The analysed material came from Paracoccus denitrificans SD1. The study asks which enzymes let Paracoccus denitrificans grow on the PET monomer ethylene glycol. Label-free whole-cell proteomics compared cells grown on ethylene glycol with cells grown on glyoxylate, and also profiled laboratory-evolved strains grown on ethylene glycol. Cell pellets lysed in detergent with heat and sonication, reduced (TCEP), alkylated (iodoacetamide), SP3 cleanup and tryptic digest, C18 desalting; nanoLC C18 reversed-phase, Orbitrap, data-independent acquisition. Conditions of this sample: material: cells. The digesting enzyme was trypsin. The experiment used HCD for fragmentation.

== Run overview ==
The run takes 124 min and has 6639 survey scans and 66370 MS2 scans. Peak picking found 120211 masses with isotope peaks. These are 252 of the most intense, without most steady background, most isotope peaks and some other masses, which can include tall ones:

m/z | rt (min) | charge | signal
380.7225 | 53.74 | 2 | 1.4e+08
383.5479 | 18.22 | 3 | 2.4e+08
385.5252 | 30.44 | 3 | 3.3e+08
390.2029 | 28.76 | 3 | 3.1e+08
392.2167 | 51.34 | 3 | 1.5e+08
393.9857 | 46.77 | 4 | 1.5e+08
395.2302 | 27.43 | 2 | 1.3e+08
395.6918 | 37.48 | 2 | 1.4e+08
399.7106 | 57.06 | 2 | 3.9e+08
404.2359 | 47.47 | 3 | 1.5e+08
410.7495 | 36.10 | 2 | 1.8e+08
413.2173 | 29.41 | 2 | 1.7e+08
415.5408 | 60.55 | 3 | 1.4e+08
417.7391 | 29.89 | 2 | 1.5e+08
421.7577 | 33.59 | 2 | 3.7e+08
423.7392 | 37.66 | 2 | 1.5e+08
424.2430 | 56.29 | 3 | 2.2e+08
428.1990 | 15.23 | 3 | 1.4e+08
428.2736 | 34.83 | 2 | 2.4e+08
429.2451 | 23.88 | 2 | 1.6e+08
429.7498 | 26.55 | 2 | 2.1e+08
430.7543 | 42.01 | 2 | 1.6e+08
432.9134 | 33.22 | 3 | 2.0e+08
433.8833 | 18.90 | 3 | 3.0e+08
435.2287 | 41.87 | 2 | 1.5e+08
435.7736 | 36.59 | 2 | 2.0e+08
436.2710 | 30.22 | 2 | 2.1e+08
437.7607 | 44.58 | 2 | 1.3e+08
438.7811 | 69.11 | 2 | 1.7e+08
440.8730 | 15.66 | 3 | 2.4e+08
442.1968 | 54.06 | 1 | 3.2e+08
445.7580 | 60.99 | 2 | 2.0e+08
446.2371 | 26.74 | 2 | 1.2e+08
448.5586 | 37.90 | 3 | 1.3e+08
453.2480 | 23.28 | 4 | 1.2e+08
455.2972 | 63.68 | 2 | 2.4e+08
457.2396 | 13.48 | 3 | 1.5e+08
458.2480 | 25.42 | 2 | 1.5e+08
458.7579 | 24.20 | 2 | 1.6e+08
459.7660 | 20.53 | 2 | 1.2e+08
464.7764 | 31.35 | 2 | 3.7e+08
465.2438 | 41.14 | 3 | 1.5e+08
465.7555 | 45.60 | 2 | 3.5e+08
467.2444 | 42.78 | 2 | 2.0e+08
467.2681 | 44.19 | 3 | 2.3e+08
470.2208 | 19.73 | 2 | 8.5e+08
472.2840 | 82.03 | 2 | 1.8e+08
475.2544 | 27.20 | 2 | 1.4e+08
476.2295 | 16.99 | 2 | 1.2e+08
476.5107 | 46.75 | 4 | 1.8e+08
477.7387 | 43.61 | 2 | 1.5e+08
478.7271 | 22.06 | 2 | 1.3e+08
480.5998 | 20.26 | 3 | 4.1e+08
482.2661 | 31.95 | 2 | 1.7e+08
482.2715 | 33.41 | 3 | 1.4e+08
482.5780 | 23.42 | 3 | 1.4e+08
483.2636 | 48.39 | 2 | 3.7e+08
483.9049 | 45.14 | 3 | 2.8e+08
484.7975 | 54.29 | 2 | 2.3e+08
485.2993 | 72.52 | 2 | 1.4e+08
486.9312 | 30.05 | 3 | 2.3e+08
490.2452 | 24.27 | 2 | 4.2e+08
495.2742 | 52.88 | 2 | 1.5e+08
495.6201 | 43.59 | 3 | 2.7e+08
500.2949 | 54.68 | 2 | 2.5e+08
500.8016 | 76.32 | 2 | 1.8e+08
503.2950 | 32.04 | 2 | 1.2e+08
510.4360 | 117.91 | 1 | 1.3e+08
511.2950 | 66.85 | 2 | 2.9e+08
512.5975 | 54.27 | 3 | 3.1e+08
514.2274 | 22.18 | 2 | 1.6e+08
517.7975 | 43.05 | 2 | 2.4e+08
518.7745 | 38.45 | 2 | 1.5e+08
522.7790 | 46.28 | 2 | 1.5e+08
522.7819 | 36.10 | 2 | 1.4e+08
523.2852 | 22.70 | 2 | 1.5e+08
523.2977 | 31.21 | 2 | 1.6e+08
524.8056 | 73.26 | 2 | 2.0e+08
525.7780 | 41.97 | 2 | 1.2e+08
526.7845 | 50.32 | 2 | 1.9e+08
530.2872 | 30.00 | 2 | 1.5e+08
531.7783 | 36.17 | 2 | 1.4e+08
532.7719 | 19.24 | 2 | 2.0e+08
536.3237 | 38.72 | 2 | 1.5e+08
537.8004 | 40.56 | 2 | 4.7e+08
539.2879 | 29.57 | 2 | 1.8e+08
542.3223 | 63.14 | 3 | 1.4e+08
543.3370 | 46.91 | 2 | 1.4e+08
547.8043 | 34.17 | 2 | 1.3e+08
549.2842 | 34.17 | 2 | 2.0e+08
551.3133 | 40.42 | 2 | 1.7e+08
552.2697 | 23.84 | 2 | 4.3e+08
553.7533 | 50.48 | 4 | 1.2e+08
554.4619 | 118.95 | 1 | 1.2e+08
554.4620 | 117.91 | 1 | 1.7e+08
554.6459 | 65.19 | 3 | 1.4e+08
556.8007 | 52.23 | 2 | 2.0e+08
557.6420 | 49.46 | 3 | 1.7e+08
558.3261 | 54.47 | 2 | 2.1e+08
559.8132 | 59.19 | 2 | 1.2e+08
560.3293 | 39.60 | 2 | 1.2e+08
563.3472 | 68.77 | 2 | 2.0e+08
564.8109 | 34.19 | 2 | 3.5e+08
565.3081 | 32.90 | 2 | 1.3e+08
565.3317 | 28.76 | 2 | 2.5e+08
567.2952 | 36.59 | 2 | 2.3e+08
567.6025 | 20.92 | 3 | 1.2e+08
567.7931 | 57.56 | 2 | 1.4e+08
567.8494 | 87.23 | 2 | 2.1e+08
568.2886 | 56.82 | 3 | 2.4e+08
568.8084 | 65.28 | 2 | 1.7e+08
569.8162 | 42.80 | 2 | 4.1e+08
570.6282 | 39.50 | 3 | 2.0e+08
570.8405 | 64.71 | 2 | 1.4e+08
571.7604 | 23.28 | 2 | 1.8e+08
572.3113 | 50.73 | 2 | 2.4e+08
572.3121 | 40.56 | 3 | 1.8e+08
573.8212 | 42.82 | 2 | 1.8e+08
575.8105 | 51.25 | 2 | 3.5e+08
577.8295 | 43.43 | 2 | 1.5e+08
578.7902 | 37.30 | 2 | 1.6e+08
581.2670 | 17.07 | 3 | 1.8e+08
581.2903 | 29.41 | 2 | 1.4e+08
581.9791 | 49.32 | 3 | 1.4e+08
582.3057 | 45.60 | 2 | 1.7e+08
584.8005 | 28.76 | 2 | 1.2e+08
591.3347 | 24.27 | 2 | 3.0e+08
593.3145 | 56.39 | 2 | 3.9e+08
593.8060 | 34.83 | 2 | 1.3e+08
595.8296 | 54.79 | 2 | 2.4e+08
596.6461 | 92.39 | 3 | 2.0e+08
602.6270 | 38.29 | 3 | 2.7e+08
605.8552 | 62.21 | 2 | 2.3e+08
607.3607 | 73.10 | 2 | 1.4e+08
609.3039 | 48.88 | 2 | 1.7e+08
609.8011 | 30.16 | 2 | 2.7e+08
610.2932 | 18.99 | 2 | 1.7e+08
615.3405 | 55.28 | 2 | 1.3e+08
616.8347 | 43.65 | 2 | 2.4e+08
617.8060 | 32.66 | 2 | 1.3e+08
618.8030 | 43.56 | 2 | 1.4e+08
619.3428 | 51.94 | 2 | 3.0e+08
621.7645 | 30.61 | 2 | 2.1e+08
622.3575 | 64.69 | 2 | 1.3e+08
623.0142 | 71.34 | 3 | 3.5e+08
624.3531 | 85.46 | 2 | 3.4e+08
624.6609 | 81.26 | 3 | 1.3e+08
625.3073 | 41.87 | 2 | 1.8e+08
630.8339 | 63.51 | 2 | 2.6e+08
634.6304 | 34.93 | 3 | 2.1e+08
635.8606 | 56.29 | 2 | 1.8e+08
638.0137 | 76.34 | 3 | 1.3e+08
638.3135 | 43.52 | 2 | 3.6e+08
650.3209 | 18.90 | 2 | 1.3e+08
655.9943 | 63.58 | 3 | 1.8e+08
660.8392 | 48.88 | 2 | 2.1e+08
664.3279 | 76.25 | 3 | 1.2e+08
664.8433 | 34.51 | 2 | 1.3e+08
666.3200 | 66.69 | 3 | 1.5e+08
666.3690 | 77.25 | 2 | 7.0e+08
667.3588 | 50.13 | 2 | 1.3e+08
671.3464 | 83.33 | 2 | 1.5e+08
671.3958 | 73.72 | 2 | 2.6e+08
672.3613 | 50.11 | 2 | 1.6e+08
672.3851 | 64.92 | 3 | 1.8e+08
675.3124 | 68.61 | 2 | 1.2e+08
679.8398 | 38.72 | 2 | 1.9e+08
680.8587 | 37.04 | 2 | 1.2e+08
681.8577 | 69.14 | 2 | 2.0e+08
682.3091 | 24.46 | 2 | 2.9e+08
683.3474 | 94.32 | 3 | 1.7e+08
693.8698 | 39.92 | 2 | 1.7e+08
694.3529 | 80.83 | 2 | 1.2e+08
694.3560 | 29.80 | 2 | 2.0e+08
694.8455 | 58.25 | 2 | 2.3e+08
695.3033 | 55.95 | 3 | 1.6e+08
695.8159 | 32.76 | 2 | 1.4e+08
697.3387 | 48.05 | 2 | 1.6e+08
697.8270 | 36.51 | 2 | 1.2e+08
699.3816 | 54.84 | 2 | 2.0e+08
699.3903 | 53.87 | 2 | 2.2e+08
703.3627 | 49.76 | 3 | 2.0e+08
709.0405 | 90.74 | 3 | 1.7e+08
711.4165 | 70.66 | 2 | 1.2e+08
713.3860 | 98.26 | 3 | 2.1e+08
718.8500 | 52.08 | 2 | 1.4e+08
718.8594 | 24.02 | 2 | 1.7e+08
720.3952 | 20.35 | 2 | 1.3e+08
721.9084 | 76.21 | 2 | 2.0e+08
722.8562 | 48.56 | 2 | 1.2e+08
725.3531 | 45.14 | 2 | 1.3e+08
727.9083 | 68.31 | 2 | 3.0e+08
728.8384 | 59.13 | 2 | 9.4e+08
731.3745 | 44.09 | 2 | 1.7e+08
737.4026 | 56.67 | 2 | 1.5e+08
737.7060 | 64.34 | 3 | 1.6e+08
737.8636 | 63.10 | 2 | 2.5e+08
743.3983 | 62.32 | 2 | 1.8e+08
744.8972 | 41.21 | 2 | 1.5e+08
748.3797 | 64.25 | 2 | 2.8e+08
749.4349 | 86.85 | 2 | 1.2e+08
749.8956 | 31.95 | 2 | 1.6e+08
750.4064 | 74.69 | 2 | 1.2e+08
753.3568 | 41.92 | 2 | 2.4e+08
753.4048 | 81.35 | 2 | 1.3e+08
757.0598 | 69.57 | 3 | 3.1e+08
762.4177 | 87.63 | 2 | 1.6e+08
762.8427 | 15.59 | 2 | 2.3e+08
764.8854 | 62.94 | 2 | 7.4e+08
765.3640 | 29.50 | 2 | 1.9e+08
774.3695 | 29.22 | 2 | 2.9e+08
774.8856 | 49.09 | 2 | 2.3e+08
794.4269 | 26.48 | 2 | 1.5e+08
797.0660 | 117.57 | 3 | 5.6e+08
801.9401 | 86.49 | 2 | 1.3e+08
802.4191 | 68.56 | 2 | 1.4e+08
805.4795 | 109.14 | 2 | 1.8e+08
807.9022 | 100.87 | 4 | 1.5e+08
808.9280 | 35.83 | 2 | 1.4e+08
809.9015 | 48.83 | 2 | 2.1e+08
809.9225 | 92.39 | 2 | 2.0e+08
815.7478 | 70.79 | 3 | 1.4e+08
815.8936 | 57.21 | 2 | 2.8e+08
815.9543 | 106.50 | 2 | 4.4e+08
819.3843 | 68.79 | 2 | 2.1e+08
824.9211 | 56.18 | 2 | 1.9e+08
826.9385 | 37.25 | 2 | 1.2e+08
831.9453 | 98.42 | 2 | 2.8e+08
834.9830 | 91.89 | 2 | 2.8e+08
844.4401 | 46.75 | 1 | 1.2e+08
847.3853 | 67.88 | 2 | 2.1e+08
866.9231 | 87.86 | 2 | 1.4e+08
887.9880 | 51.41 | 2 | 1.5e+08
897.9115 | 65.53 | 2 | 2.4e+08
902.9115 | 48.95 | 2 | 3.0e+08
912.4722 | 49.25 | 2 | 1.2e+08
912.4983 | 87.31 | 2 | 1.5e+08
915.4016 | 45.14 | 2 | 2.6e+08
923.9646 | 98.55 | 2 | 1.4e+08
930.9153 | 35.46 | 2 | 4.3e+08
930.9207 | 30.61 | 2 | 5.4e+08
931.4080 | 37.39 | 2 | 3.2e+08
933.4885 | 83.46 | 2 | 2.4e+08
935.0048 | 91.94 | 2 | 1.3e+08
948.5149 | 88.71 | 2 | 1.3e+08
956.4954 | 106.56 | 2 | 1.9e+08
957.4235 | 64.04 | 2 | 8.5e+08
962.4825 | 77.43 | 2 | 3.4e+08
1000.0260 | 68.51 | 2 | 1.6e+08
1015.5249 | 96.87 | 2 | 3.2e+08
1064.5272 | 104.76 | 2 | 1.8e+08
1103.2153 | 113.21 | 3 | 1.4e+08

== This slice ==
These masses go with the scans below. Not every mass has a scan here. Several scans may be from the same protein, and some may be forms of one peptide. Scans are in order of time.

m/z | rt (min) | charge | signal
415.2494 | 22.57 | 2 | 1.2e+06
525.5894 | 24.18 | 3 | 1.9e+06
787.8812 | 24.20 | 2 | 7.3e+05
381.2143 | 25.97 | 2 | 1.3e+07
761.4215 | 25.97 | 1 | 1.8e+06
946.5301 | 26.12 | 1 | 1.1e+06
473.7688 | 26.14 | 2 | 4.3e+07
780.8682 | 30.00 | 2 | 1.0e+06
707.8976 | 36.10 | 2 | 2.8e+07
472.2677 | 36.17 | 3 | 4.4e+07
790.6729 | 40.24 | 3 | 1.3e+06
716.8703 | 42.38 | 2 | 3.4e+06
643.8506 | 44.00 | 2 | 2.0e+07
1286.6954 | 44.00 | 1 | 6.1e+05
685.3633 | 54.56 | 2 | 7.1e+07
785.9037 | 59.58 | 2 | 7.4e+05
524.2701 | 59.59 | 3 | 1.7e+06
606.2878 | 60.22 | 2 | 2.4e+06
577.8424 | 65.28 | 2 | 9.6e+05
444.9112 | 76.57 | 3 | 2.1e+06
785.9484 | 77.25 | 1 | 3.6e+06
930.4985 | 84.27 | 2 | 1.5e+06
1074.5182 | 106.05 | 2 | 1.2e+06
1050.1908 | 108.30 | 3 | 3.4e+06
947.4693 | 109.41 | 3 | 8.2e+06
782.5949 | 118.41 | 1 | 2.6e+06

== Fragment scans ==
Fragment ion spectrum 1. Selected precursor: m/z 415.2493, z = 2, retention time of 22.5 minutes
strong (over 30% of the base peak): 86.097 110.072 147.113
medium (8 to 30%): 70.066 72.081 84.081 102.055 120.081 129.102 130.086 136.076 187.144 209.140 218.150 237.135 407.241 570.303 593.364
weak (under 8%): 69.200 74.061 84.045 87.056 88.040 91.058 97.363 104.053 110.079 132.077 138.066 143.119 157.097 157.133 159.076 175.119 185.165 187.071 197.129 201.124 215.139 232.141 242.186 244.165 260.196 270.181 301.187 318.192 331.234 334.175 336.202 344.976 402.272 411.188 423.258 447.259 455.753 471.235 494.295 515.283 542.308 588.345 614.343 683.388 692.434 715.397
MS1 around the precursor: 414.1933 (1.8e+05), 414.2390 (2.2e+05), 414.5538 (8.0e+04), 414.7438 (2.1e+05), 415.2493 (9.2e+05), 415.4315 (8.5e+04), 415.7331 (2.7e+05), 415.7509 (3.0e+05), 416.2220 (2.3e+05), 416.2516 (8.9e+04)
Annotation:
| m/z | ion |
|---|---|
| 147.113 | y1 +K |
| 260.196 | y2 +L |
| 423.258 | y3 +Y |
| 494.295 | y4 +A |
| 593.364 | y5 +V |
| 692.434 | y6 +V |
| 237.135 | b2 +HV |
| 336.202 | b3 +V |
| 407.241 | b4 +A |
| 570.303 | b5 +Y |
| 683.388 | b6 +L |
| 129.102 | y1-H2O |
| 130.086 | y1-NH3 |
| 242.186 | y2-H2O |
| 318.192 | b3-H2O |
| 209.140 | a2 |
| 542.308 | a5 |
| 270.181 | internal VVA |
| 334.175 | internal VAY |
| 447.259 | internal VAYL |
| 72.081 | V immonium |
| 84.081 | K-NH3 immonium |
| 86.097 | L/I immonium |
| 110.072 | H immonium |
| 136.076 | Y immonium |
Plausible peptides: {"HVVAYLK": 0.99}
From: ABC transporter related protein (Pden_3652, A1B875)

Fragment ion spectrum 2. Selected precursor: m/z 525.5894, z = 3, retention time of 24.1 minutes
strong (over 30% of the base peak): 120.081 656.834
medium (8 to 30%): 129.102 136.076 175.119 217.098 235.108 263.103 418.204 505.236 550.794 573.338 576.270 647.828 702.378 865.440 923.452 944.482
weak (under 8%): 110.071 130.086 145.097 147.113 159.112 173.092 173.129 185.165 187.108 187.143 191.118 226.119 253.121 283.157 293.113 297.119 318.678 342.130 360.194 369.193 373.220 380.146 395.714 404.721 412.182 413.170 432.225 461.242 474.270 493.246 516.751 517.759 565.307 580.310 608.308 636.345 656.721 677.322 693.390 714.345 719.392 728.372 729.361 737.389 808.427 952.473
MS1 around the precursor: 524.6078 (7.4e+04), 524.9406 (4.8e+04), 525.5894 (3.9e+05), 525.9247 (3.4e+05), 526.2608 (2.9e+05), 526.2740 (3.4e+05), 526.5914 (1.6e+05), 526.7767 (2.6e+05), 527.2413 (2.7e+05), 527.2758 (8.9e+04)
Annotation:
| m/z | ion |
|---|---|
| 175.119 | y1 +R |
| 418.204 | y4 +GGE |
| 505.236 | y5 +S |
| 253.121 | y5 2+ |
| 576.270 | y6 +A |
| 677.322 | y7 +T |
| 944.482 | y10 +PVA |
| 550.794 | y11 2+ +R |
| 608.308 | y12 2+ +D |
| 656.834 | y13 2+ +P |
| 714.345 | y14 2+ +D |
| 263.103 | b2 +FD |
| 647.828 | y13-H2O 2+ |
| 235.108 | a2 |
| 145.097 | internal AT-CO |
| 173.092 | internal AT |
| 565.307 | internal PDRPV |
| 636.345 | internal PDRPVA |
| 120.081 | F immonium |
Plausible peptides: {"FDPDRPVATASGGER": 0.99}
From: ABC transporter related protein (Pden_3652, A1B875)
Another precursor seems to contribute: VSYEVTPTR (2+), giving b2 187.108, y3 373.220, y4 474.270, y5 573.338, y6 702.378, y7 865.440, y8 952.473

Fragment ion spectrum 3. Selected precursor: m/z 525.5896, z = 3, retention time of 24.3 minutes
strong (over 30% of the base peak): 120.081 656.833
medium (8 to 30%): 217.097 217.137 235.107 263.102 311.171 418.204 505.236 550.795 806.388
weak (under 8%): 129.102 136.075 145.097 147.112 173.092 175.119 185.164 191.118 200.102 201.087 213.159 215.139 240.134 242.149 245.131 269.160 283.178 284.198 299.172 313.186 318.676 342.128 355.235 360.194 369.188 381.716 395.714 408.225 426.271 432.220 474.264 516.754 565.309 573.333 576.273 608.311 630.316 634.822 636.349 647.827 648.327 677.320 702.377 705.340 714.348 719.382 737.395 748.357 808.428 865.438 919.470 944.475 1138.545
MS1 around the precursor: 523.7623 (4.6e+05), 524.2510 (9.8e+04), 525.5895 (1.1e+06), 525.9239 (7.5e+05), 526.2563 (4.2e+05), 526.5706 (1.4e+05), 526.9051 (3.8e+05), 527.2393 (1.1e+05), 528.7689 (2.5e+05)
Same precursor as scan 2 and at about the same time. The peaks in common include scan 2's y5, y6, y7, y10, y11 2+, y12 2+, y13 2+ and y14 2+.
Annotation:
| m/z | ion |
|---|---|
| 175.119 | y1 +R |
| 418.204 | y4 +GGE |
| 505.236 | y5 +S |
| 576.273 | y6 +A |
| 677.320 | y7 +T |
| 748.357 | y8 +A |
| 944.475 | y10 +PV |
| 550.795 | y11 2+ +R |
| 608.311 | y12 2+ +D |
| 656.833 | y13 2+ +P |
| 714.348 | y14 2+ +D |
| 263.102 | b2 +FD |
| 647.827 | y13-H2O 2+ |
| 705.340 | y14-H2O 2+ |
| 235.107 | a2 |
| 145.097 | internal AT-CO |
| 173.092 | internal AT |
| 369.188 | internal PDR |
| 565.309 | internal PDRPV |
| 636.349 | internal PDRPVA |
| 120.081 | F immonium |
| 648.327 | y13-H2O 2+ 13C |
Plausible peptides: {"FDPDRPVATASGGER": 0.99}
From: ABC transporter related protein (Pden_3652, A1B875)
Another precursor seems to contribute: VSYEVTPTR (2+), giving y4 474.264, y5 573.333, y6 702.377, y7 865.438

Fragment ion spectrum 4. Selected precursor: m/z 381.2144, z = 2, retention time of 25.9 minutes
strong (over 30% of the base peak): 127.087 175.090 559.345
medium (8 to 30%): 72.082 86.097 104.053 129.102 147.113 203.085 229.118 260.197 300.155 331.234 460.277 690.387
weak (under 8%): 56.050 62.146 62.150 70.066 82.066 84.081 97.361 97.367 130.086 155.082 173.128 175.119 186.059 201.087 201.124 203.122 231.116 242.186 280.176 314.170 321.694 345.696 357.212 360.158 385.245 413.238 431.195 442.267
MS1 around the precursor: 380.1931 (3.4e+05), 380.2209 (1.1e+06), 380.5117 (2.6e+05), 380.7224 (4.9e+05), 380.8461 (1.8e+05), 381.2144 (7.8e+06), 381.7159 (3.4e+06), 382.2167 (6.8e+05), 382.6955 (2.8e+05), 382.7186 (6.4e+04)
Annotation:
| m/z | ion |
|---|---|
| 147.113 | y1 +K |
| 260.197 | y2 +L |
| 331.234 | y3 +A |
| 460.277 | y4 +E |
| 559.345 | y5 +V |
| 280.176 | y5 2+ |
| 690.387 | y6 +M |
| 345.696 | y6 2+ |
| 203.085 | b2 +AM |
| 431.195 | b4 +VE |
| 129.102 | y1-H2O |
| 130.086 | y1-NH3 |
| 242.186 | y2-H2O |
| 442.267 | y4-H2O |
| 175.090 | a2 |
| 201.087 | internal EA |
| 201.124 | internal VE-CO |
| 203.122 | internal MV-CO |
| 229.118 | internal VE |
| 231.116 | internal MV |
| 300.155 | internal VEA |
| 314.170 | internal EAL |
| 360.158 | internal MVE |
| 413.238 | internal VEAL |
| 72.082 | V immonium |
| 84.081 | K-NH3 immonium |
| 86.097 | L/I immonium |
| 104.053 | M immonium |
Plausible peptides: {"AMVEALK": 0.99}
From: Sec translocon accessory complex subunit YajC (Pden_1417, A1B1X4)

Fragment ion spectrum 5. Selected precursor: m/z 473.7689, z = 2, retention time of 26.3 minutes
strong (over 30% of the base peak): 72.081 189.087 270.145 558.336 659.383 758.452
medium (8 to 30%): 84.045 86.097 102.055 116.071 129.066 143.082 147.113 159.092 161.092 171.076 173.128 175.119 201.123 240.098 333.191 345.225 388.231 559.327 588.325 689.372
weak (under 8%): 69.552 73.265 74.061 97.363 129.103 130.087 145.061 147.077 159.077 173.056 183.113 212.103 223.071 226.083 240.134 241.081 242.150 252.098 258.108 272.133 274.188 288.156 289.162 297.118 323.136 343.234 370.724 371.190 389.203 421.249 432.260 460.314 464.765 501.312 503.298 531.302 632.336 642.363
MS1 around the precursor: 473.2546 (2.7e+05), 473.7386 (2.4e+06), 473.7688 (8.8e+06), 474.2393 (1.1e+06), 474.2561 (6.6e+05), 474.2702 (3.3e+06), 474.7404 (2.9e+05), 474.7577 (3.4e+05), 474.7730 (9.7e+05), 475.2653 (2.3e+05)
Annotation:
| m/z | ion |
|---|---|
| 175.119 | y1 +R |
| 289.162 | y2 +N |
| 388.231 | y3 +V |
| 501.312 | y4 +L |
| 558.336 | y5 +G |
| 659.383 | y6 +T |
| 758.452 | y7 +V |
| 189.087 | b2 +ST |
| 288.156 | b3 +V |
| 389.203 | b4 +T |
| 272.133 | y2-NH3 |
| 642.363 | y6-NH3 |
| 370.724 | y7-H2O 2+ |
| 421.249 | y8-H2O 2+ |
| 171.076 | b2-H2O |
| 270.145 | b3-H2O |
| 371.190 | b4-H2O |
| 161.092 | a2 |
| 464.765 | precursor-H2O 2+ |
| 159.077 | internal TG |
| 173.128 | internal TV-CO |
| 183.113 | internal TV-H2O |
| 201.123 | internal TV |
| 72.081 | V immonium |
| 74.061 | T immonium |
| 86.097 | L/I immonium |
Plausible peptides: {"STVTGLVNR": 0.99}
From: Sec translocon accessory complex subunit YajC (Pden_1417, A1B1X4)

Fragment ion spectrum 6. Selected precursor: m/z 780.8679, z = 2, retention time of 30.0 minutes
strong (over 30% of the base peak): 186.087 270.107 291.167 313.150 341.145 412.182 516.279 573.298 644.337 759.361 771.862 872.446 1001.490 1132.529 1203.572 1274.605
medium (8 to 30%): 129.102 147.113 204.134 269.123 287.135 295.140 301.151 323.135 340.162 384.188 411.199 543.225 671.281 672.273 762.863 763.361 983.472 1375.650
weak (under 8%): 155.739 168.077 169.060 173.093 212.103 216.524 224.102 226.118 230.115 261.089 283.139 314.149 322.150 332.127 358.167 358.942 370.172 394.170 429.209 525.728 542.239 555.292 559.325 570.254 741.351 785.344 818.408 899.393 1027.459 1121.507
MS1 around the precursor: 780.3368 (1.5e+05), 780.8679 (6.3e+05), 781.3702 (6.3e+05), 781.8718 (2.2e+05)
Annotation:
| m/z | ion |
|---|---|
| 147.113 | y1 +K |
| 204.134 | y2 +G |
| 291.167 | y3 +S |
| 516.279 | y5 +PQ |
| 573.298 | y6 +G |
| 644.337 | y7 +A |
| 759.361 | y8 +D |
| 872.446 | y9 +L |
| 1001.490 | y10 +E |
| 1132.529 | y11 +M |
| 1203.572 | y12 +A |
| 1274.605 | y13 +A |
| 1375.650 | y14 +T |
| 186.087 | b2 +QG |
| 287.135 | b3 +T |
| 429.209 | b5 +AA |
| 129.102 | y1-H2O |
| 555.292 | y6-H2O |
| 741.351 | y8-H2O |
| 983.472 | y10-H2O |
| 168.077 | b2-H2O |
| 169.060 | b2-NH3 |
| 269.123 | b3-H2O |
| 270.107 | b3-NH3 |
| 340.162 | b4-H2O |
| 341.145 | b4-NH3 |
| 411.199 | b5-H2O |
| 412.182 | b5-NH3 |
| 542.239 | b6-H2O |
| 543.225 | b6-NH3 |
| 671.281 | b7-H2O |
| 785.344 | b8-NH3 |
| 899.393 | b9-H2O |
| 1027.459 | b11-H2O |
| 771.862 | precursor-H2O 2+ |
| 173.093 | internal TA |
| 212.103 | internal GTA-H2O |
| 226.118 | internal PQ |
| 230.115 | internal GTA |
| 261.089 | internal ME |
| 283.139 | internal GPQ |
| 295.140 | internal PQS-H2O |
| 301.151 | internal GTAA |
| 313.150 | internal PQS |
| 332.127 | internal AME |
| 370.172 | internal GPQS |
Plausible peptides: {"QGTAAMELDAGPQSGK": 0.99}
From: ABC transporter related protein (Pden_3652, A1B875)

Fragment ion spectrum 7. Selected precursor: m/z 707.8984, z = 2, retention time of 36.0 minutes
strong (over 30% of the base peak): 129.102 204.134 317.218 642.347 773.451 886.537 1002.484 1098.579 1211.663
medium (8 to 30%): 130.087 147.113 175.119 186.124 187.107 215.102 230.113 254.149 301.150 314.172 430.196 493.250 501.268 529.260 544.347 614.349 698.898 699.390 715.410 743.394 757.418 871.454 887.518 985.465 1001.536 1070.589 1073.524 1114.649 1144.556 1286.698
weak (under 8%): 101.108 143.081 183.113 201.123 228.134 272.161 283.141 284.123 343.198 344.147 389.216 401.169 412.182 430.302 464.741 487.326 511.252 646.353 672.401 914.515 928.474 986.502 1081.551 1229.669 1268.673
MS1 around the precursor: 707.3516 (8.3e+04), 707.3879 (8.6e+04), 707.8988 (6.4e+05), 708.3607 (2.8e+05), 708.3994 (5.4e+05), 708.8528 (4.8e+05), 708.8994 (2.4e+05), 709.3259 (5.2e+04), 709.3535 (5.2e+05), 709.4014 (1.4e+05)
Annotation:
| m/z | ion |
|---|---|
| 147.113 | y1 +K |
| 204.134 | y2 +G |
| 317.218 | y3 +I |
| 430.302 | y4 +L |
| 487.326 | y5 +G |
| 544.347 | y6 +G |
| 672.401 | y7 +Q |
| 773.451 | y8 +T |
| 886.537 | y9 +I |
| 1114.649 | y11 +EV |
| 1229.669 | y12 +D |
| 1286.698 | y13 +G |
| 186.124 | b2 +KG |
| 301.150 | b3 +D |
| 430.196 | b4 +E |
| 529.260 | b5 +V |
| 642.347 | b6 +I |
| 743.394 | b7 +T |
| 871.454 | b8 +Q |
| 928.474 | b9 +G |
| 464.741 | b9 2+ |
| 493.250 | b10 2+ +G |
| 1098.579 | b11 +L |
| 1211.663 | b12 +I |
| 1268.673 | b13 +G |
| 129.102 | y1-H2O |
| 130.087 | y1-NH3 |
| 187.107 | y2-NH3 |
| 283.141 | b3-H2O |
| 284.123 | b3-NH3 |
| 412.182 | b4-H2O |
| 511.252 | b5-H2O |
| 1081.551 | b11-NH3 |
| 101.108 | a1 |
| 501.268 | a5 |
| 614.349 | a6 |
| 1070.589 | a11 |
| 698.898 | precursor-H2O 2+ |
| 699.390 | precursor-NH3 2+ |
| 228.134 | internal GGL |
| 230.113 | internal TQ |
| 343.198 | internal ITQ |
| 344.147 | internal DEV |
| 401.169 | internal GDEV |
Plausible peptides: {"KGDEVITQGGLIGK": 0.99}
From: Sec translocon accessory complex subunit YajC (Pden_1417, A1B1X4)

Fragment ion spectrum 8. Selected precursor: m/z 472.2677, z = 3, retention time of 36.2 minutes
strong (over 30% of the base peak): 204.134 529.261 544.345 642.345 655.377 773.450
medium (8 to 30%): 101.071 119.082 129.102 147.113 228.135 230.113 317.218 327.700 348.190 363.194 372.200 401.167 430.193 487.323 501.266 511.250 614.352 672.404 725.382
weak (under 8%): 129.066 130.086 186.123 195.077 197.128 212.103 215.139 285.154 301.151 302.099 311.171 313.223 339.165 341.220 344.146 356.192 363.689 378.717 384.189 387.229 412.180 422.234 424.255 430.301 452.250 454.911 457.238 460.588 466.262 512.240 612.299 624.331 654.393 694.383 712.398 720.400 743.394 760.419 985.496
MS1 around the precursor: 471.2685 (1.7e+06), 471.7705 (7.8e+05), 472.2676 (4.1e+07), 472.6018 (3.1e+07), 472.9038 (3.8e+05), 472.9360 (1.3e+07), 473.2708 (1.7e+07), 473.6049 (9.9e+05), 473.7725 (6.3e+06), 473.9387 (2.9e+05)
The same neutral mass as scan 7, at another charge and at about the same time. The peaks in common include that scan's y1, y2, y3, y4, y5, y6, y7 and y8.
Annotation:
| m/z | ion |
|---|---|
| 147.113 | y1 +K |
| 204.134 | y2 +G |
| 317.218 | y3 +I |
| 430.301 | y4 +L |
| 487.323 | y5 +G |
| 544.345 | y6 +G |
| 672.404 | y7 +Q |
| 773.450 | y8 +T |
| 387.229 | y8 2+ |
| 186.123 | b2 +KG |
| 301.151 | b3 +D |
| 430.193 | b4 +E |
| 529.261 | b5 +V |
| 642.345 | b6 +I |
| 743.394 | b7 +T |
| 372.200 | b7 2+ |
| 985.496 | b10 +QGG |
| 129.102 | y1-H2O |
| 130.086 | y1-NH3 |
| 655.377 | y7-NH3 |
| 378.717 | y8-NH3 2+ |
| 412.180 | b4-H2O |
| 511.250 | b5-H2O |
| 512.240 | b5-NH3 |
| 624.331 | b6-H2O |
| 725.382 | b7-H2O |
| 363.194 | b7-H2O 2+ |
| 363.689 | b7-NH3 2+ |
| 501.266 | a5 |
| 614.352 | a6 |
| 466.262 | precursor-H2O 3+ |
| 197.128 | internal IT-H2O |
| 212.103 | internal TQ-H2O |
| 215.139 | internal IT |
| 228.135 | internal GGL |
| 230.113 | internal TQ |
| 302.099 | internal GDE |
| 341.220 | internal GGLI |
| 344.146 | internal DEV |
| 356.192 | internal QGGL |
| 401.167 | internal GDEV |
| 101.071 | Q immonium |
Plausible peptides: {"KGDEVITQGGLIGK": 0.99}
From: Sec translocon accessory complex subunit YajC (Pden_1417, A1B1X4)

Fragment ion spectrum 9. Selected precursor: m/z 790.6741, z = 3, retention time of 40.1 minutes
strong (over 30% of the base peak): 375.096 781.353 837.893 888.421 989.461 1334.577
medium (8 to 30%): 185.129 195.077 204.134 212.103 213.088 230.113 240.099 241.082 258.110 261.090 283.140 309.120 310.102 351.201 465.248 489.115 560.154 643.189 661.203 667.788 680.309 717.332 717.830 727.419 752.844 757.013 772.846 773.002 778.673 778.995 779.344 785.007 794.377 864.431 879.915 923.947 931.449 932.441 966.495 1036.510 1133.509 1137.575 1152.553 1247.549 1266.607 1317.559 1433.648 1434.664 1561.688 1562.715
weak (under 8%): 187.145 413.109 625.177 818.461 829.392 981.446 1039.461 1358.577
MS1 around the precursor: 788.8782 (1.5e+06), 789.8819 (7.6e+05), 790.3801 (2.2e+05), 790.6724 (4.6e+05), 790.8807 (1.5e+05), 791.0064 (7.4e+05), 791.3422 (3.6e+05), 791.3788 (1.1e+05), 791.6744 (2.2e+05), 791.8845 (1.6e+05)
Annotation: none
Plausible peptides: unknown

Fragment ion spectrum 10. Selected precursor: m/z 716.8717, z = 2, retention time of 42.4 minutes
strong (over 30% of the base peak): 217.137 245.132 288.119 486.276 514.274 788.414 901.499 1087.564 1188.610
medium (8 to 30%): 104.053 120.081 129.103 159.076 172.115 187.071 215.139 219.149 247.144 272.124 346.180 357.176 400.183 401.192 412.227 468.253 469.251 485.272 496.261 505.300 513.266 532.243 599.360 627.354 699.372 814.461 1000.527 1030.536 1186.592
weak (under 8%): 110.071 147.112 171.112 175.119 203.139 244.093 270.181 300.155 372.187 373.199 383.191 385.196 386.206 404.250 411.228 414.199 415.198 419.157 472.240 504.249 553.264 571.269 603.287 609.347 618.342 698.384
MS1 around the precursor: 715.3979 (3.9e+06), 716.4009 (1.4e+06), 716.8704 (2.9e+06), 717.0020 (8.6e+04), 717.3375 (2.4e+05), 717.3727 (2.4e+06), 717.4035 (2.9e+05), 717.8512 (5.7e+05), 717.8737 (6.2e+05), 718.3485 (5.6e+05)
Annotation:
| m/z | ion |
|---|---|
| 147.112 | y1 +K |
| 404.250 | y4 +GTV |
| 505.300 | y5 +T |
| 788.414 | y8 +APD |
| 901.499 | y9 +I |
| 1030.536 | y10 +E |
| 1087.564 | y11 +G |
| 1188.610 | y12 +T |
| 245.132 | b2 +ML |
| 346.180 | b3 +T |
| 532.243 | b5 +GE |
| 129.103 | y1-H2O |
| 699.372 | y7-H2O |
| 217.137 | a2 |
| 504.249 | a5 |
| 159.076 | internal TG |
| 187.071 | internal GE |
| 215.139 | internal LT |
| 288.119 | internal TGE |
| 300.155 | internal GEI |
| 571.269 | internal PDTGTV |
| 104.053 | M immonium |
Plausible peptides: {"MLTGEIAPDTGTVK": 0.99}
From: ABC transporter related protein (Pden_3652, A1B875)

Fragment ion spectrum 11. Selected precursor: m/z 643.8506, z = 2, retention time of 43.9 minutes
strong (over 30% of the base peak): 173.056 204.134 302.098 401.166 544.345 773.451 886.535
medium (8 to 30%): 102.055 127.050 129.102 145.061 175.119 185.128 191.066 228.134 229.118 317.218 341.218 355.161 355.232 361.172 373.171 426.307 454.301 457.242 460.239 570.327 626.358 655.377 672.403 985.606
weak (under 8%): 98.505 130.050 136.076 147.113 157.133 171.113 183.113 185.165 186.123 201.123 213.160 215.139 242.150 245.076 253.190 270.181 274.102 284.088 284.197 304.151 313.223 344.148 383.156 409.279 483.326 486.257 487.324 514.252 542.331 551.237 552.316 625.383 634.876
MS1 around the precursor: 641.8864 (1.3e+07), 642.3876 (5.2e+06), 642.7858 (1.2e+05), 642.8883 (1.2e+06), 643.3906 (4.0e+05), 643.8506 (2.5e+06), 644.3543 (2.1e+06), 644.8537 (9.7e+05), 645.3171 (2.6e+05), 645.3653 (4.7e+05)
Compared with scan 8, the neutral mass is about 128.09 Da lighter. Shared peaks include scan 8's y1, y2, y3, y5, y6, y7 and y8. Shifted by that mass: scan 8's b3 to 173.056 (b2 here), b4 to 302.098 (b3 here), b5 to 401.166 (b4 here), b6 to 514.252 (b5 here).
Annotation:
| m/z | ion |
|---|---|
| 147.113 | y1 +K |
| 204.134 | y2 +G |
| 317.218 | y3 +I |
| 487.324 | y5 +GL |
| 544.345 | y6 +G |
| 672.403 | y7 +Q |
| 773.451 | y8 +T |
| 886.535 | y9 +I |
| 985.606 | y10 +V |
| 173.056 | b2 +GD |
| 302.098 | b3 +E |
| 401.166 | b4 +V |
| 514.252 | b5 +I |
| 129.102 | y1-H2O |
| 186.123 | y2-H2O |
| 655.377 | y7-NH3 |
| 284.088 | b3-H2O |
| 383.156 | b4-H2O |
| 145.061 | a2 |
| 274.102 | a3 |
| 373.171 | a4 |
| 486.257 | a5 |
| 171.113 | internal GL |
| 185.165 | internal VI-CO |
| 201.123 | internal EV-CO |
| 213.160 | internal VI |
| 215.139 | internal IT |
| 228.134 | internal GGL |
| 229.118 | internal EV |
| 245.076 | internal DE |
| 284.197 | internal GLI |
| 341.218 | internal GGLI |
| 102.055 | E immonium |
Plausible peptides: {"GDEVITQGGLIGK": 0.99}
From: Sec translocon accessory complex subunit YajC (Pden_1417, A1B1X4)

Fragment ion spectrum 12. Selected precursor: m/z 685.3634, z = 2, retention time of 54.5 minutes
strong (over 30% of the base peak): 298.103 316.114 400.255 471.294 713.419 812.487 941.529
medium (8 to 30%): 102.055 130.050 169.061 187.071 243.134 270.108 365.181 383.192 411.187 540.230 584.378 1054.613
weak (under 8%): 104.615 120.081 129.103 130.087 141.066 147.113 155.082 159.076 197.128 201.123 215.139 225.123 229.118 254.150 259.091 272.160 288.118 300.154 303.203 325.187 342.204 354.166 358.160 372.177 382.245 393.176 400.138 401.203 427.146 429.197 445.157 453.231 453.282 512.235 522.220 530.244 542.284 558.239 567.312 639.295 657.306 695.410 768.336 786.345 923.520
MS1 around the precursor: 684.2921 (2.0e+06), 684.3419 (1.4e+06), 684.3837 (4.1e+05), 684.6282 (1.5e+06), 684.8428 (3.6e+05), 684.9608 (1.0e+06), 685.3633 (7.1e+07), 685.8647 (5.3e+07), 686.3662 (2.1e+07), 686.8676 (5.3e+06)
Annotation:
| m/z | ion |
|---|---|
| 147.113 | y1 +K |
| 303.203 | y3 +GV |
| 400.255 | y4 +P |
| 471.294 | y5 +A |
| 584.378 | y6 +I |
| 713.419 | y7 +E |
| 812.487 | y8 +V |
| 941.529 | y9 +E |
| 1054.613 | y10 +L |
| 187.071 | b2 +EG |
| 316.114 | b3 +E |
| 429.197 | b4 +L |
| 558.239 | b5 +E |
| 657.306 | b6 +V |
| 786.345 | b7 +E |
| 129.103 | y1-H2O |
| 130.087 | y1-NH3 |
| 382.245 | y4-H2O |
| 695.410 | y7-H2O |
| 923.520 | y9-H2O |
| 169.061 | b2-H2O |
| 298.103 | b3-H2O |
| 411.187 | b4-H2O |
| 540.230 | b5-H2O |
| 639.295 | b6-H2O |
| 768.336 | b7-H2O |
| 102.055 | a1 |
| 159.076 | a2 |
| 288.118 | a3 |
| 401.203 | a4 |
| 530.244 | a5 |
| 155.082 | internal PG |
| 201.123 | internal EV-CO |
| 215.139 | internal EL-CO |
| 225.123 | internal EL-H2O |
| 229.118 | internal EV |
| 243.134 | internal EL |
| 254.150 | internal PGV |
| 300.154 | internal GEL |
| 325.187 | internal APGV |
| 342.204 | internal LEV |
| 354.166 | internal ELE-H2O |
| 358.160 | internal EVE |
| 372.177 | internal ELE |
Plausible peptides: {"EGELEVEIAPGVK": 0.99}
From: Sec translocon accessory complex subunit YajC (Pden_1417, A1B1X4)

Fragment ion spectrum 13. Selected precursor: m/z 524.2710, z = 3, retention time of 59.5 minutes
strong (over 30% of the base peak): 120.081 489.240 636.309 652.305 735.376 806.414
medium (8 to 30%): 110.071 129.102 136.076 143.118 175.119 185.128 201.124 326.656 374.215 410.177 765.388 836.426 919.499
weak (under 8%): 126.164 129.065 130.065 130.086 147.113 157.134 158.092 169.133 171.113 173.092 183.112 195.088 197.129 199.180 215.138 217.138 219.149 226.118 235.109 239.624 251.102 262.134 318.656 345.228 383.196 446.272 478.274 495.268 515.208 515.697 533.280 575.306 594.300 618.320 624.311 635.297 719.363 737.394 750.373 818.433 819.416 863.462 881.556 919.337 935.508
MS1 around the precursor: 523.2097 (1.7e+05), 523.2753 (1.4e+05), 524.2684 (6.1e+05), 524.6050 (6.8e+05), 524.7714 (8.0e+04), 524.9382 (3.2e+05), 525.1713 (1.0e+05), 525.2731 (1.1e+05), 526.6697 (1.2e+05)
Annotation:
| m/z | ion |
|---|---|
| 175.119 | y1 +R |
| 374.215 | y3 +QA |
| 489.240 | y4 +D |
| 636.309 | y5 +F |
| 318.656 | y5 2+ |
| 735.376 | y6 +V |
| 806.414 | y7 +A |
| 919.499 | y8 +I |
| 195.088 | b2 +HG |
| 410.177 | b4 +TN |
| 262.134 | b5 2+ +L |
| 652.305 | b6 +E |
| 326.656 | b6 2+ |
| 765.388 | b7 +I |
| 383.196 | b7 2+ |
| 836.426 | b8 +A |
| 158.092 | y1-NH3 |
| 624.311 | a6 |
| 737.394 | a7 |
| 143.118 | internal AV-CO |
| 157.134 | internal IA-CO |
| 171.113 | internal AV |
| 185.128 | internal IA |
| 110.071 | H immonium |
| 120.081 | F immonium |
Plausible peptides: {"HGTNLEIAVFDQAR": 0.99}
From: ABC transporter related protein (Pden_3652, A1B875)

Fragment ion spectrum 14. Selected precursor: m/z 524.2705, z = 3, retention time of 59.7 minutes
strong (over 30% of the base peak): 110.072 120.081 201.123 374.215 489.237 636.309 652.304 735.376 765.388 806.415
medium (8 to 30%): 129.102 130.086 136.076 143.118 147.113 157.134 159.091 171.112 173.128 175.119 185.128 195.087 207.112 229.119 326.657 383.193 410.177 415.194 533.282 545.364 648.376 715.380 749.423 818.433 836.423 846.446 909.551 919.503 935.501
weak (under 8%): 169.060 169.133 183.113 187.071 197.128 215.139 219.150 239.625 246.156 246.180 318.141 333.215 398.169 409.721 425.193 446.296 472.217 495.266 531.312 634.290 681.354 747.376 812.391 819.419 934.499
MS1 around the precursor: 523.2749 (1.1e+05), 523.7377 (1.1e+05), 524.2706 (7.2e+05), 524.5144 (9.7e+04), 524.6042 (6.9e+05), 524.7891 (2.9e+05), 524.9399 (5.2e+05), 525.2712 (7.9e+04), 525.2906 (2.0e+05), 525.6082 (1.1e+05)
Same precursor as scan 13 and at about the same time. The peaks in common include scan 13's b8, y1, y3, y4, y5, y6, y7 and y8.
Annotation:
| m/z | ion |
|---|---|
| 175.119 | y1 +R |
| 246.156 | y2 +A |
| 374.215 | y3 +Q |
| 489.237 | y4 +D |
| 636.309 | y5 +F |
| 735.376 | y6 +V |
| 806.415 | y7 +A |
| 919.503 | y8 +I |
| 195.087 | b2 +HG |
| 410.177 | b4 +TN |
| 652.304 | b6 +LE |
| 326.657 | b6 2+ |
| 765.388 | b7 +I |
| 383.193 | b7 2+ |
| 836.423 | b8 +A |
| 935.501 | b9 +V |
| 472.217 | y4-NH3 |
| 634.290 | b6-H2O |
| 318.141 | b6-NH3 2+ |
| 747.376 | b7-H2O |
| 143.118 | internal AV-CO |
| 157.134 | internal IA-CO |
| 171.112 | internal AV |
| 185.128 | internal IA |
| 110.072 | H immonium |
| 120.081 | F immonium |
Plausible peptides: {"HGTNLEIAVFDQAR": 0.99}
From: ABC transporter related protein (Pden_3652, A1B875)

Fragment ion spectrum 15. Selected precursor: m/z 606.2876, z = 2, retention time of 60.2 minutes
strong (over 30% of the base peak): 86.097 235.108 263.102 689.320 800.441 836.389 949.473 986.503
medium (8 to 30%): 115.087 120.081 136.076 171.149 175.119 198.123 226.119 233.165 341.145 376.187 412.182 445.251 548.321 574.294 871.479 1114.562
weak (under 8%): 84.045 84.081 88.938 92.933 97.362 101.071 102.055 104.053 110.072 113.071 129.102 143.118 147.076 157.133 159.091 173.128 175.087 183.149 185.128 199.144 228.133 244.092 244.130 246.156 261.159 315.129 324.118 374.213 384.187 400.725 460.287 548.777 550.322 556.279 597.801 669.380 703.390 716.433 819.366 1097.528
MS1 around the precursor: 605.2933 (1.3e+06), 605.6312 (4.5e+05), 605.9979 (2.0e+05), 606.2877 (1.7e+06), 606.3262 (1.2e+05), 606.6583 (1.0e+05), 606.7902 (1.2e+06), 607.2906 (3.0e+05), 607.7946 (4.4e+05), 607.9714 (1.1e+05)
Annotation:
| m/z | ion |
|---|---|
| 175.119 | y1 +R |
| 246.156 | y2 +A |
| 374.213 | y3 +Q |
| 445.251 | y4 +A |
| 574.294 | y5 +E |
| 689.320 | y6 +D |
| 836.389 | y7 +F |
| 949.473 | y8 +L |
| 548.777 | y9 2+ +F |
| 263.102 | b2 +DF |
| 376.187 | b3 +L |
| 556.279 | y5-H2O |
| 819.366 | y7-NH3 |
| 235.108 | a2 |
| 233.165 | internal FL-CO |
| 261.159 | internal FL |
| 84.045 | E-H2O immonium |
| 86.097 | L/I immonium |
| 101.071 | Q immonium |
| 102.055 | E immonium |
| 120.081 | F immonium |
Plausible peptides: {"DFLFDEAQAR": 0.99}
From: ABC transporter related protein (Pden_3652, A1B875)

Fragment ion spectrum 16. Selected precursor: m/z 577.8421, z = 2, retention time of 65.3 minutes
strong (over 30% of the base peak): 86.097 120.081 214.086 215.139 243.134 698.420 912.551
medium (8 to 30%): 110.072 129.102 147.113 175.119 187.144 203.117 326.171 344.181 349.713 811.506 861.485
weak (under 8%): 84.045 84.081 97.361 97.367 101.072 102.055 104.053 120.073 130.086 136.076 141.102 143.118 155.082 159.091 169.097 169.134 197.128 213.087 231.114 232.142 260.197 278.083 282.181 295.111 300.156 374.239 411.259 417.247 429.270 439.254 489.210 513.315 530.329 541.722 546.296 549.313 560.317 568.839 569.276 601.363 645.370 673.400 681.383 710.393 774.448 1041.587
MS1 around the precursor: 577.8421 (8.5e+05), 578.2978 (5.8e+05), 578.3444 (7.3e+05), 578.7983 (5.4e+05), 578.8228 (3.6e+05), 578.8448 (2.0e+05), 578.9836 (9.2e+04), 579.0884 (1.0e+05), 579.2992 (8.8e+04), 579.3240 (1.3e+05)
Annotation:
| m/z | ion |
|---|---|
| 175.119 | y1 +R |
| 417.247 | y3 +IE |
| 530.329 | y4 +I |
| 601.363 | y5 +A |
| 698.420 | y6 +P |
| 349.713 | y6 2+ |
| 811.506 | y7 +L |
| 912.551 | y8 +T |
| 1041.587 | y9 +E |
| 243.134 | b2 +LE |
| 344.181 | b3 +T |
| 326.171 | b3-H2O |
| 439.254 | b4-H2O |
| 215.139 | a2 |
| 568.839 | precursor-H2O 2+ |
| 141.102 | internal PA-CO |
| 169.097 | internal PA |
| 282.181 | internal LPA |
| 84.045 | E-H2O immonium |
| 86.097 | L/I immonium |
| 102.055 | E immonium |
Plausible peptides: {"LETLPAIIER": 0.99}
From: ABC transporter related protein (Pden_3652, A1B875)
Another precursor seems to contribute: FM(ox)STLWNLK (2+), giving y1 147.113, y2 260.197, b2 295.111, y3 374.239, y4 560.317, y5 673.400, y6 774.448, y7 861.485

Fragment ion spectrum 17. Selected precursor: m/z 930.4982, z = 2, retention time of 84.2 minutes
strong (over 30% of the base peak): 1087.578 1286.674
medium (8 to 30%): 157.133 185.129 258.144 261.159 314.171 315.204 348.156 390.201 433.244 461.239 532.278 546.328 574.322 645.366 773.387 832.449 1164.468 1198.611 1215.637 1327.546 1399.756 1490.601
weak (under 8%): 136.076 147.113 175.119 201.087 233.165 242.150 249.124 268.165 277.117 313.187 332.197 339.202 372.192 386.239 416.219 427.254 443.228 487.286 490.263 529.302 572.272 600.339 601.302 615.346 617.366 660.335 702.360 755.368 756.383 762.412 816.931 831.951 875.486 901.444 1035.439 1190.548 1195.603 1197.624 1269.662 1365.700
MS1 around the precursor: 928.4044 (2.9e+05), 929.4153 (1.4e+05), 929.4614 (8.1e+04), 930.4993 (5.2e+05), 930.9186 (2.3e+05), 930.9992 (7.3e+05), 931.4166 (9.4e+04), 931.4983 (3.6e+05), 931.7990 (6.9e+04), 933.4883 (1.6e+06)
Annotation:
| m/z | ion |
|---|---|
| 147.113 | y1 +K |
| 315.204 | y3 +PA |
| 386.239 | y4 +A |
| 487.286 | y5 +T |
| 615.346 | y6 +Q |
| 762.412 | y7 +F |
| 1087.578 | y10 +PDL |
| 1215.637 | y11 +Q |
| 1286.674 | y12 +A |
| 1399.756 | y13 +L |
| 185.129 | b2 +LA |
| 314.171 | b3 +E |
| 461.239 | b4 +F |
| 574.322 | b5 +L |
| 645.366 | b6 +A |
| 1197.624 | y11-H2O |
| 1198.611 | y11-NH3 |
| 443.228 | b4-H2O |
| 157.133 | a2 |
| 433.244 | a4 |
| 546.328 | a5 |
| 617.366 | a6 |
| 201.087 | internal AE |
| 233.165 | internal FL-CO |
| 249.124 | internal EF-CO |
| 261.159 | internal FL |
| 277.117 | internal EF |
| 313.187 | internal LAQ |
| 332.197 | internal FLA |
| 348.156 | internal AEF |
| 372.192 | internal EFL-H2O |
| 390.201 | internal EFL |
| 490.263 | internal LFQT |
| 601.302 | internal PDLFQ |
Plausible peptides: {"LAEFLAQPDLFQTAPAK": 0.99}
From: ABC transporter related protein (Pden_3652, A1B875)
Another precursor seems to contribute: TGVIYYENDSDVNESR (2+), giving y1 175.119, b3 258.144, y9 1035.439, y10 1164.468, y11 1327.546, y12 1490.601

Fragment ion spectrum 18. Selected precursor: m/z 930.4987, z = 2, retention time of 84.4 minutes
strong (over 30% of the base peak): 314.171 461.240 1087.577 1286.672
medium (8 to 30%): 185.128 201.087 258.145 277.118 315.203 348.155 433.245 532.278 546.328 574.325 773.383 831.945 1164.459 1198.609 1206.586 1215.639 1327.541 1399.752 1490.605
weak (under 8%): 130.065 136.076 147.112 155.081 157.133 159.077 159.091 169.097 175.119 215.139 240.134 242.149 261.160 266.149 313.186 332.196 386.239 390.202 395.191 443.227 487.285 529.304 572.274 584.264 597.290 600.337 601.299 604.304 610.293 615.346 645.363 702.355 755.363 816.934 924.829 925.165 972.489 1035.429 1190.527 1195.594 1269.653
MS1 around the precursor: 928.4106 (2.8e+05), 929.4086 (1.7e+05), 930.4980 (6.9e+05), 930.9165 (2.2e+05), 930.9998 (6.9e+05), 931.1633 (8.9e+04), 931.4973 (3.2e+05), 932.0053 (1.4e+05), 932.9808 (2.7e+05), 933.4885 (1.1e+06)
The same precursor as scan 17 and at about the same time. The peaks in common include scan 17's y3, y4, y5, y6, y10, y11, y12 and y13.
Annotation:
| m/z | ion |
|---|---|
| 147.112 | y1 +K |
| 315.203 | y3 +PA |
| 386.239 | y4 +A |
| 487.285 | y5 +T |
| 615.346 | y6 +Q |
| 1087.577 | y10 |
| 1215.639 | y11 +Q |
| 1286.672 | y12 +A |
| 1399.752 | y13 +L |
| 185.128 | b2 +LA |
| 314.171 | b3 +E |
| 461.240 | b4 +F |
| 574.325 | b5 +L |
| 645.363 | b6 +A |
| 1198.609 | y11-NH3 |
| 1269.653 | y12-NH3 |
| 443.227 | b4-H2O |
| 157.133 | a2 |
| 433.245 | a4 |
| 546.328 | a5 |
| 169.097 | internal AP |
| 201.087 | internal AE |
| 240.134 | internal APA |
| 261.160 | internal FL |
| 277.118 | internal EF |
| 313.186 | internal LAQ |
| 332.196 | internal FLA |
| 348.155 | internal AEF |
| 390.202 | internal EFL |
| 601.299 | internal PDLFQ |
Plausible peptides: {"LAEFLAQPDLFQTAPAK": 0.99}
From: ABC transporter related protein (Pden_3652, A1B875)
Another precursor seems to contribute: TGVIYYENDSDVNESR (2+), giving b2 159.077, y1 175.119, b3 258.145, y5 604.304, y9 1035.429, y11 1327.541, y12 1490.605

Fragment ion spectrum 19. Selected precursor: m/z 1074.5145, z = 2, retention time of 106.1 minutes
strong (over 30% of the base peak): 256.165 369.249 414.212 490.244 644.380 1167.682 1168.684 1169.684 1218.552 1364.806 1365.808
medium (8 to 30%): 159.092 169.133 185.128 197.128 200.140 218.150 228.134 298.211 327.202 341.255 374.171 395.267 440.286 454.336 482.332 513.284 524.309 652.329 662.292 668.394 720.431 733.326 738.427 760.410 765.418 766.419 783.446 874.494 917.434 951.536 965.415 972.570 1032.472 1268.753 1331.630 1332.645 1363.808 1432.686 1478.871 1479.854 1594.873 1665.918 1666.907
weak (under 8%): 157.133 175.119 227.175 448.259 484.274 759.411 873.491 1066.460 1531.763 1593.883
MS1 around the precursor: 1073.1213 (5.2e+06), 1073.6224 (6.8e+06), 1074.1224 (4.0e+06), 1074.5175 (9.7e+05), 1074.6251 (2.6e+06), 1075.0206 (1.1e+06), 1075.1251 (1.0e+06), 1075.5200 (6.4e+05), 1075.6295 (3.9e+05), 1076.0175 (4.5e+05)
Annotation:
| m/z | ion |
|---|---|
| 175.119 | y1 +R |
| 490.244 | y4 +PSM |
| 662.292 | y6 +GD |
| 733.326 | y7 +A |
| 917.434 | y9 +AL |
| 1032.472 | y10 +D |
| 1218.552 | y11 +W |
| 1331.630 | y12 +L |
| 1432.686 | y13 +T |
| 1531.763 | y14 +V |
| 159.092 | W immonium |
Plausible peptides: {"SAIDETVTLWDALAGDPSMR": 0.99}
From: ABC transporter related protein (Pden_3652, A1B875)
Another precursor seems to contribute: LAALLADNPVPVVLDPVMVAK (2+), giving b2 185.128, y2 218.150, b3 256.165, b4 369.249, y4 448.259, b5 482.332, y6 644.380, b7 668.394, y11 1167.682

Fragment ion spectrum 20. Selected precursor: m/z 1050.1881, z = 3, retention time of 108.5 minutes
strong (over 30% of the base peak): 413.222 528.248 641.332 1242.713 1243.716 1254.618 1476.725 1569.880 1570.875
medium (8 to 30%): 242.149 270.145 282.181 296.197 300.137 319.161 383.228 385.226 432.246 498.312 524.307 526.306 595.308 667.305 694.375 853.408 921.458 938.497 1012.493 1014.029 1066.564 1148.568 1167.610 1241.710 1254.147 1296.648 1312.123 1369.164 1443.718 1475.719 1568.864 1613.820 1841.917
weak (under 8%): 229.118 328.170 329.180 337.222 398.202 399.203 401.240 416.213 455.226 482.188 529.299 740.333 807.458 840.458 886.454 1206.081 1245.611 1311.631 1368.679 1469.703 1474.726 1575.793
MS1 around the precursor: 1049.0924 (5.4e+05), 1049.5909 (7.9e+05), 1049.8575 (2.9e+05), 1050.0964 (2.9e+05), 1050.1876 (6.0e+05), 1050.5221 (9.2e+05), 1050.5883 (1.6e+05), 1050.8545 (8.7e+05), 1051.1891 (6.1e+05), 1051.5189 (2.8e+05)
Annotation: none
Plausible peptides: no confident match
Several fragments fit a peptide of similar m/z: IPAMIDPNGPDGKPMGLFETGAMLVYLGDK (3+), giving b3 282.181, y3 319.161, b4 413.222, y4 432.246, b5 526.306, y5 595.308, b6 641.332, y6 694.375, y7 807.458, y8 938.497, y10 1066.564, y11 1167.610, y12 1296.648, y13 1443.718, y15 1613.820, y17 1841.917

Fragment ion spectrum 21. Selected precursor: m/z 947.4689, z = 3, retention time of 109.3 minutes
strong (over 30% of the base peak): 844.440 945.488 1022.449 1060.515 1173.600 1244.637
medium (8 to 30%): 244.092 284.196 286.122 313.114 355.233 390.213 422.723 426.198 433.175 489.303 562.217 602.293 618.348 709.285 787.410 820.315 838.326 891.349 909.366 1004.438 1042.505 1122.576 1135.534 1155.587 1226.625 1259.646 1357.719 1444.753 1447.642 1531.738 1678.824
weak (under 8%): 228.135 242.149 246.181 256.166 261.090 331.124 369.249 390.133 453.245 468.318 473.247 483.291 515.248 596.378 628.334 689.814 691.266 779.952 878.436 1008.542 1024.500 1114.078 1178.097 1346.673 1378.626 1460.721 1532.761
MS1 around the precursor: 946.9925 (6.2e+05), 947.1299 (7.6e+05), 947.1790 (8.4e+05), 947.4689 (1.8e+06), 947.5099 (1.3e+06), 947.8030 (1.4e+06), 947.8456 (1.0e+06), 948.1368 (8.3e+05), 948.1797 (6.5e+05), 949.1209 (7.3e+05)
Annotation: none
Plausible peptides: no confident match

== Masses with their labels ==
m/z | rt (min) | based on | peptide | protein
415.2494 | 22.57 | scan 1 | HVVAYLK | ABC transporter related protein (A1B875)
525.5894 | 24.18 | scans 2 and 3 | FDPDRPVATASGGER | ABC transporter related protein (A1B875)
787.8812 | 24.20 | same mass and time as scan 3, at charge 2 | FDPDRPVATASGGER | ABC transporter related protein (A1B875)
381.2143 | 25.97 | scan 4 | AMVEALK | Sec translocon accessory complex subunit YajC (A1B1X4)
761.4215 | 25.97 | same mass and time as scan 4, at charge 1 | AMVEALK | Sec translocon accessory complex subunit YajC (A1B1X4)
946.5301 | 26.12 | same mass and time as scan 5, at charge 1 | STVTGLVNR | Sec translocon accessory complex subunit YajC (A1B1X4)
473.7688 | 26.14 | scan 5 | STVTGLVNR | Sec translocon accessory complex subunit YajC (A1B1X4)
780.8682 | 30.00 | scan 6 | QGTAAMELDAGPQSGK | ABC transporter related protein (A1B875)
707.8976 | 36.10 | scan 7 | KGDEVITQGGLIGK | Sec translocon accessory complex subunit YajC (A1B1X4)
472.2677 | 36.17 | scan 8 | KGDEVITQGGLIGK | Sec translocon accessory complex subunit YajC (A1B1X4)
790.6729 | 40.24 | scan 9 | unknown | -
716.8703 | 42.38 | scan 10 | MLTGEIAPDTGTVK | ABC transporter related protein (A1B875)
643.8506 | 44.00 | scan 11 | GDEVITQGGLIGK | Sec translocon accessory complex subunit YajC (A1B1X4)
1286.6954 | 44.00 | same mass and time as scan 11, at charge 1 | GDEVITQGGLIGK | Sec translocon accessory complex subunit YajC (A1B1X4)
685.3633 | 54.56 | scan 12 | EGELEVEIAPGVK | Sec translocon accessory complex subunit YajC (A1B1X4)
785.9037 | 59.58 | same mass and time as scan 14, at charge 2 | HGTNLEIAVFDQAR | ABC transporter related protein (A1B875)
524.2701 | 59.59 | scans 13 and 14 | HGTNLEIAVFDQAR | ABC transporter related protein (A1B875)
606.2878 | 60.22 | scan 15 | DFLFDEAQAR | ABC transporter related protein (A1B875)
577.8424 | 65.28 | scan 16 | LETLPAIIER | ABC transporter related protein (A1B875)
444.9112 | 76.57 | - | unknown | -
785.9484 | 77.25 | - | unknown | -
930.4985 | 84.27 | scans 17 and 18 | LAEFLAQPDLFQTAPAK | ABC transporter related protein (A1B875)
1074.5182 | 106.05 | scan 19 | SAIDETVTLWDALAGDPSMR | ABC transporter related protein (A1B875)
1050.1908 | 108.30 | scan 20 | unknown | -
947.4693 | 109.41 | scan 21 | unknown | -
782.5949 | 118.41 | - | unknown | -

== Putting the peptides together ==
- Scans 1, 2, 3, 6, 10, 13, 14, 15, 16, 17, 18 and 19: 9 peptides of ABC transporter related protein (Pden_3652, A1B875). These scans cover residues 111-125, 265-280, 327-374, 390-406, 540-549 and 557-573 of its 604 residues.
- Scans 4, 5, 7, 8, 11 and 12: 5 peptides of Sec translocon accessory complex subunit YajC (Pden_1417, A1B1X4). These scans cover residues 50-70, 76-88 and 94-102 of its 110 residues.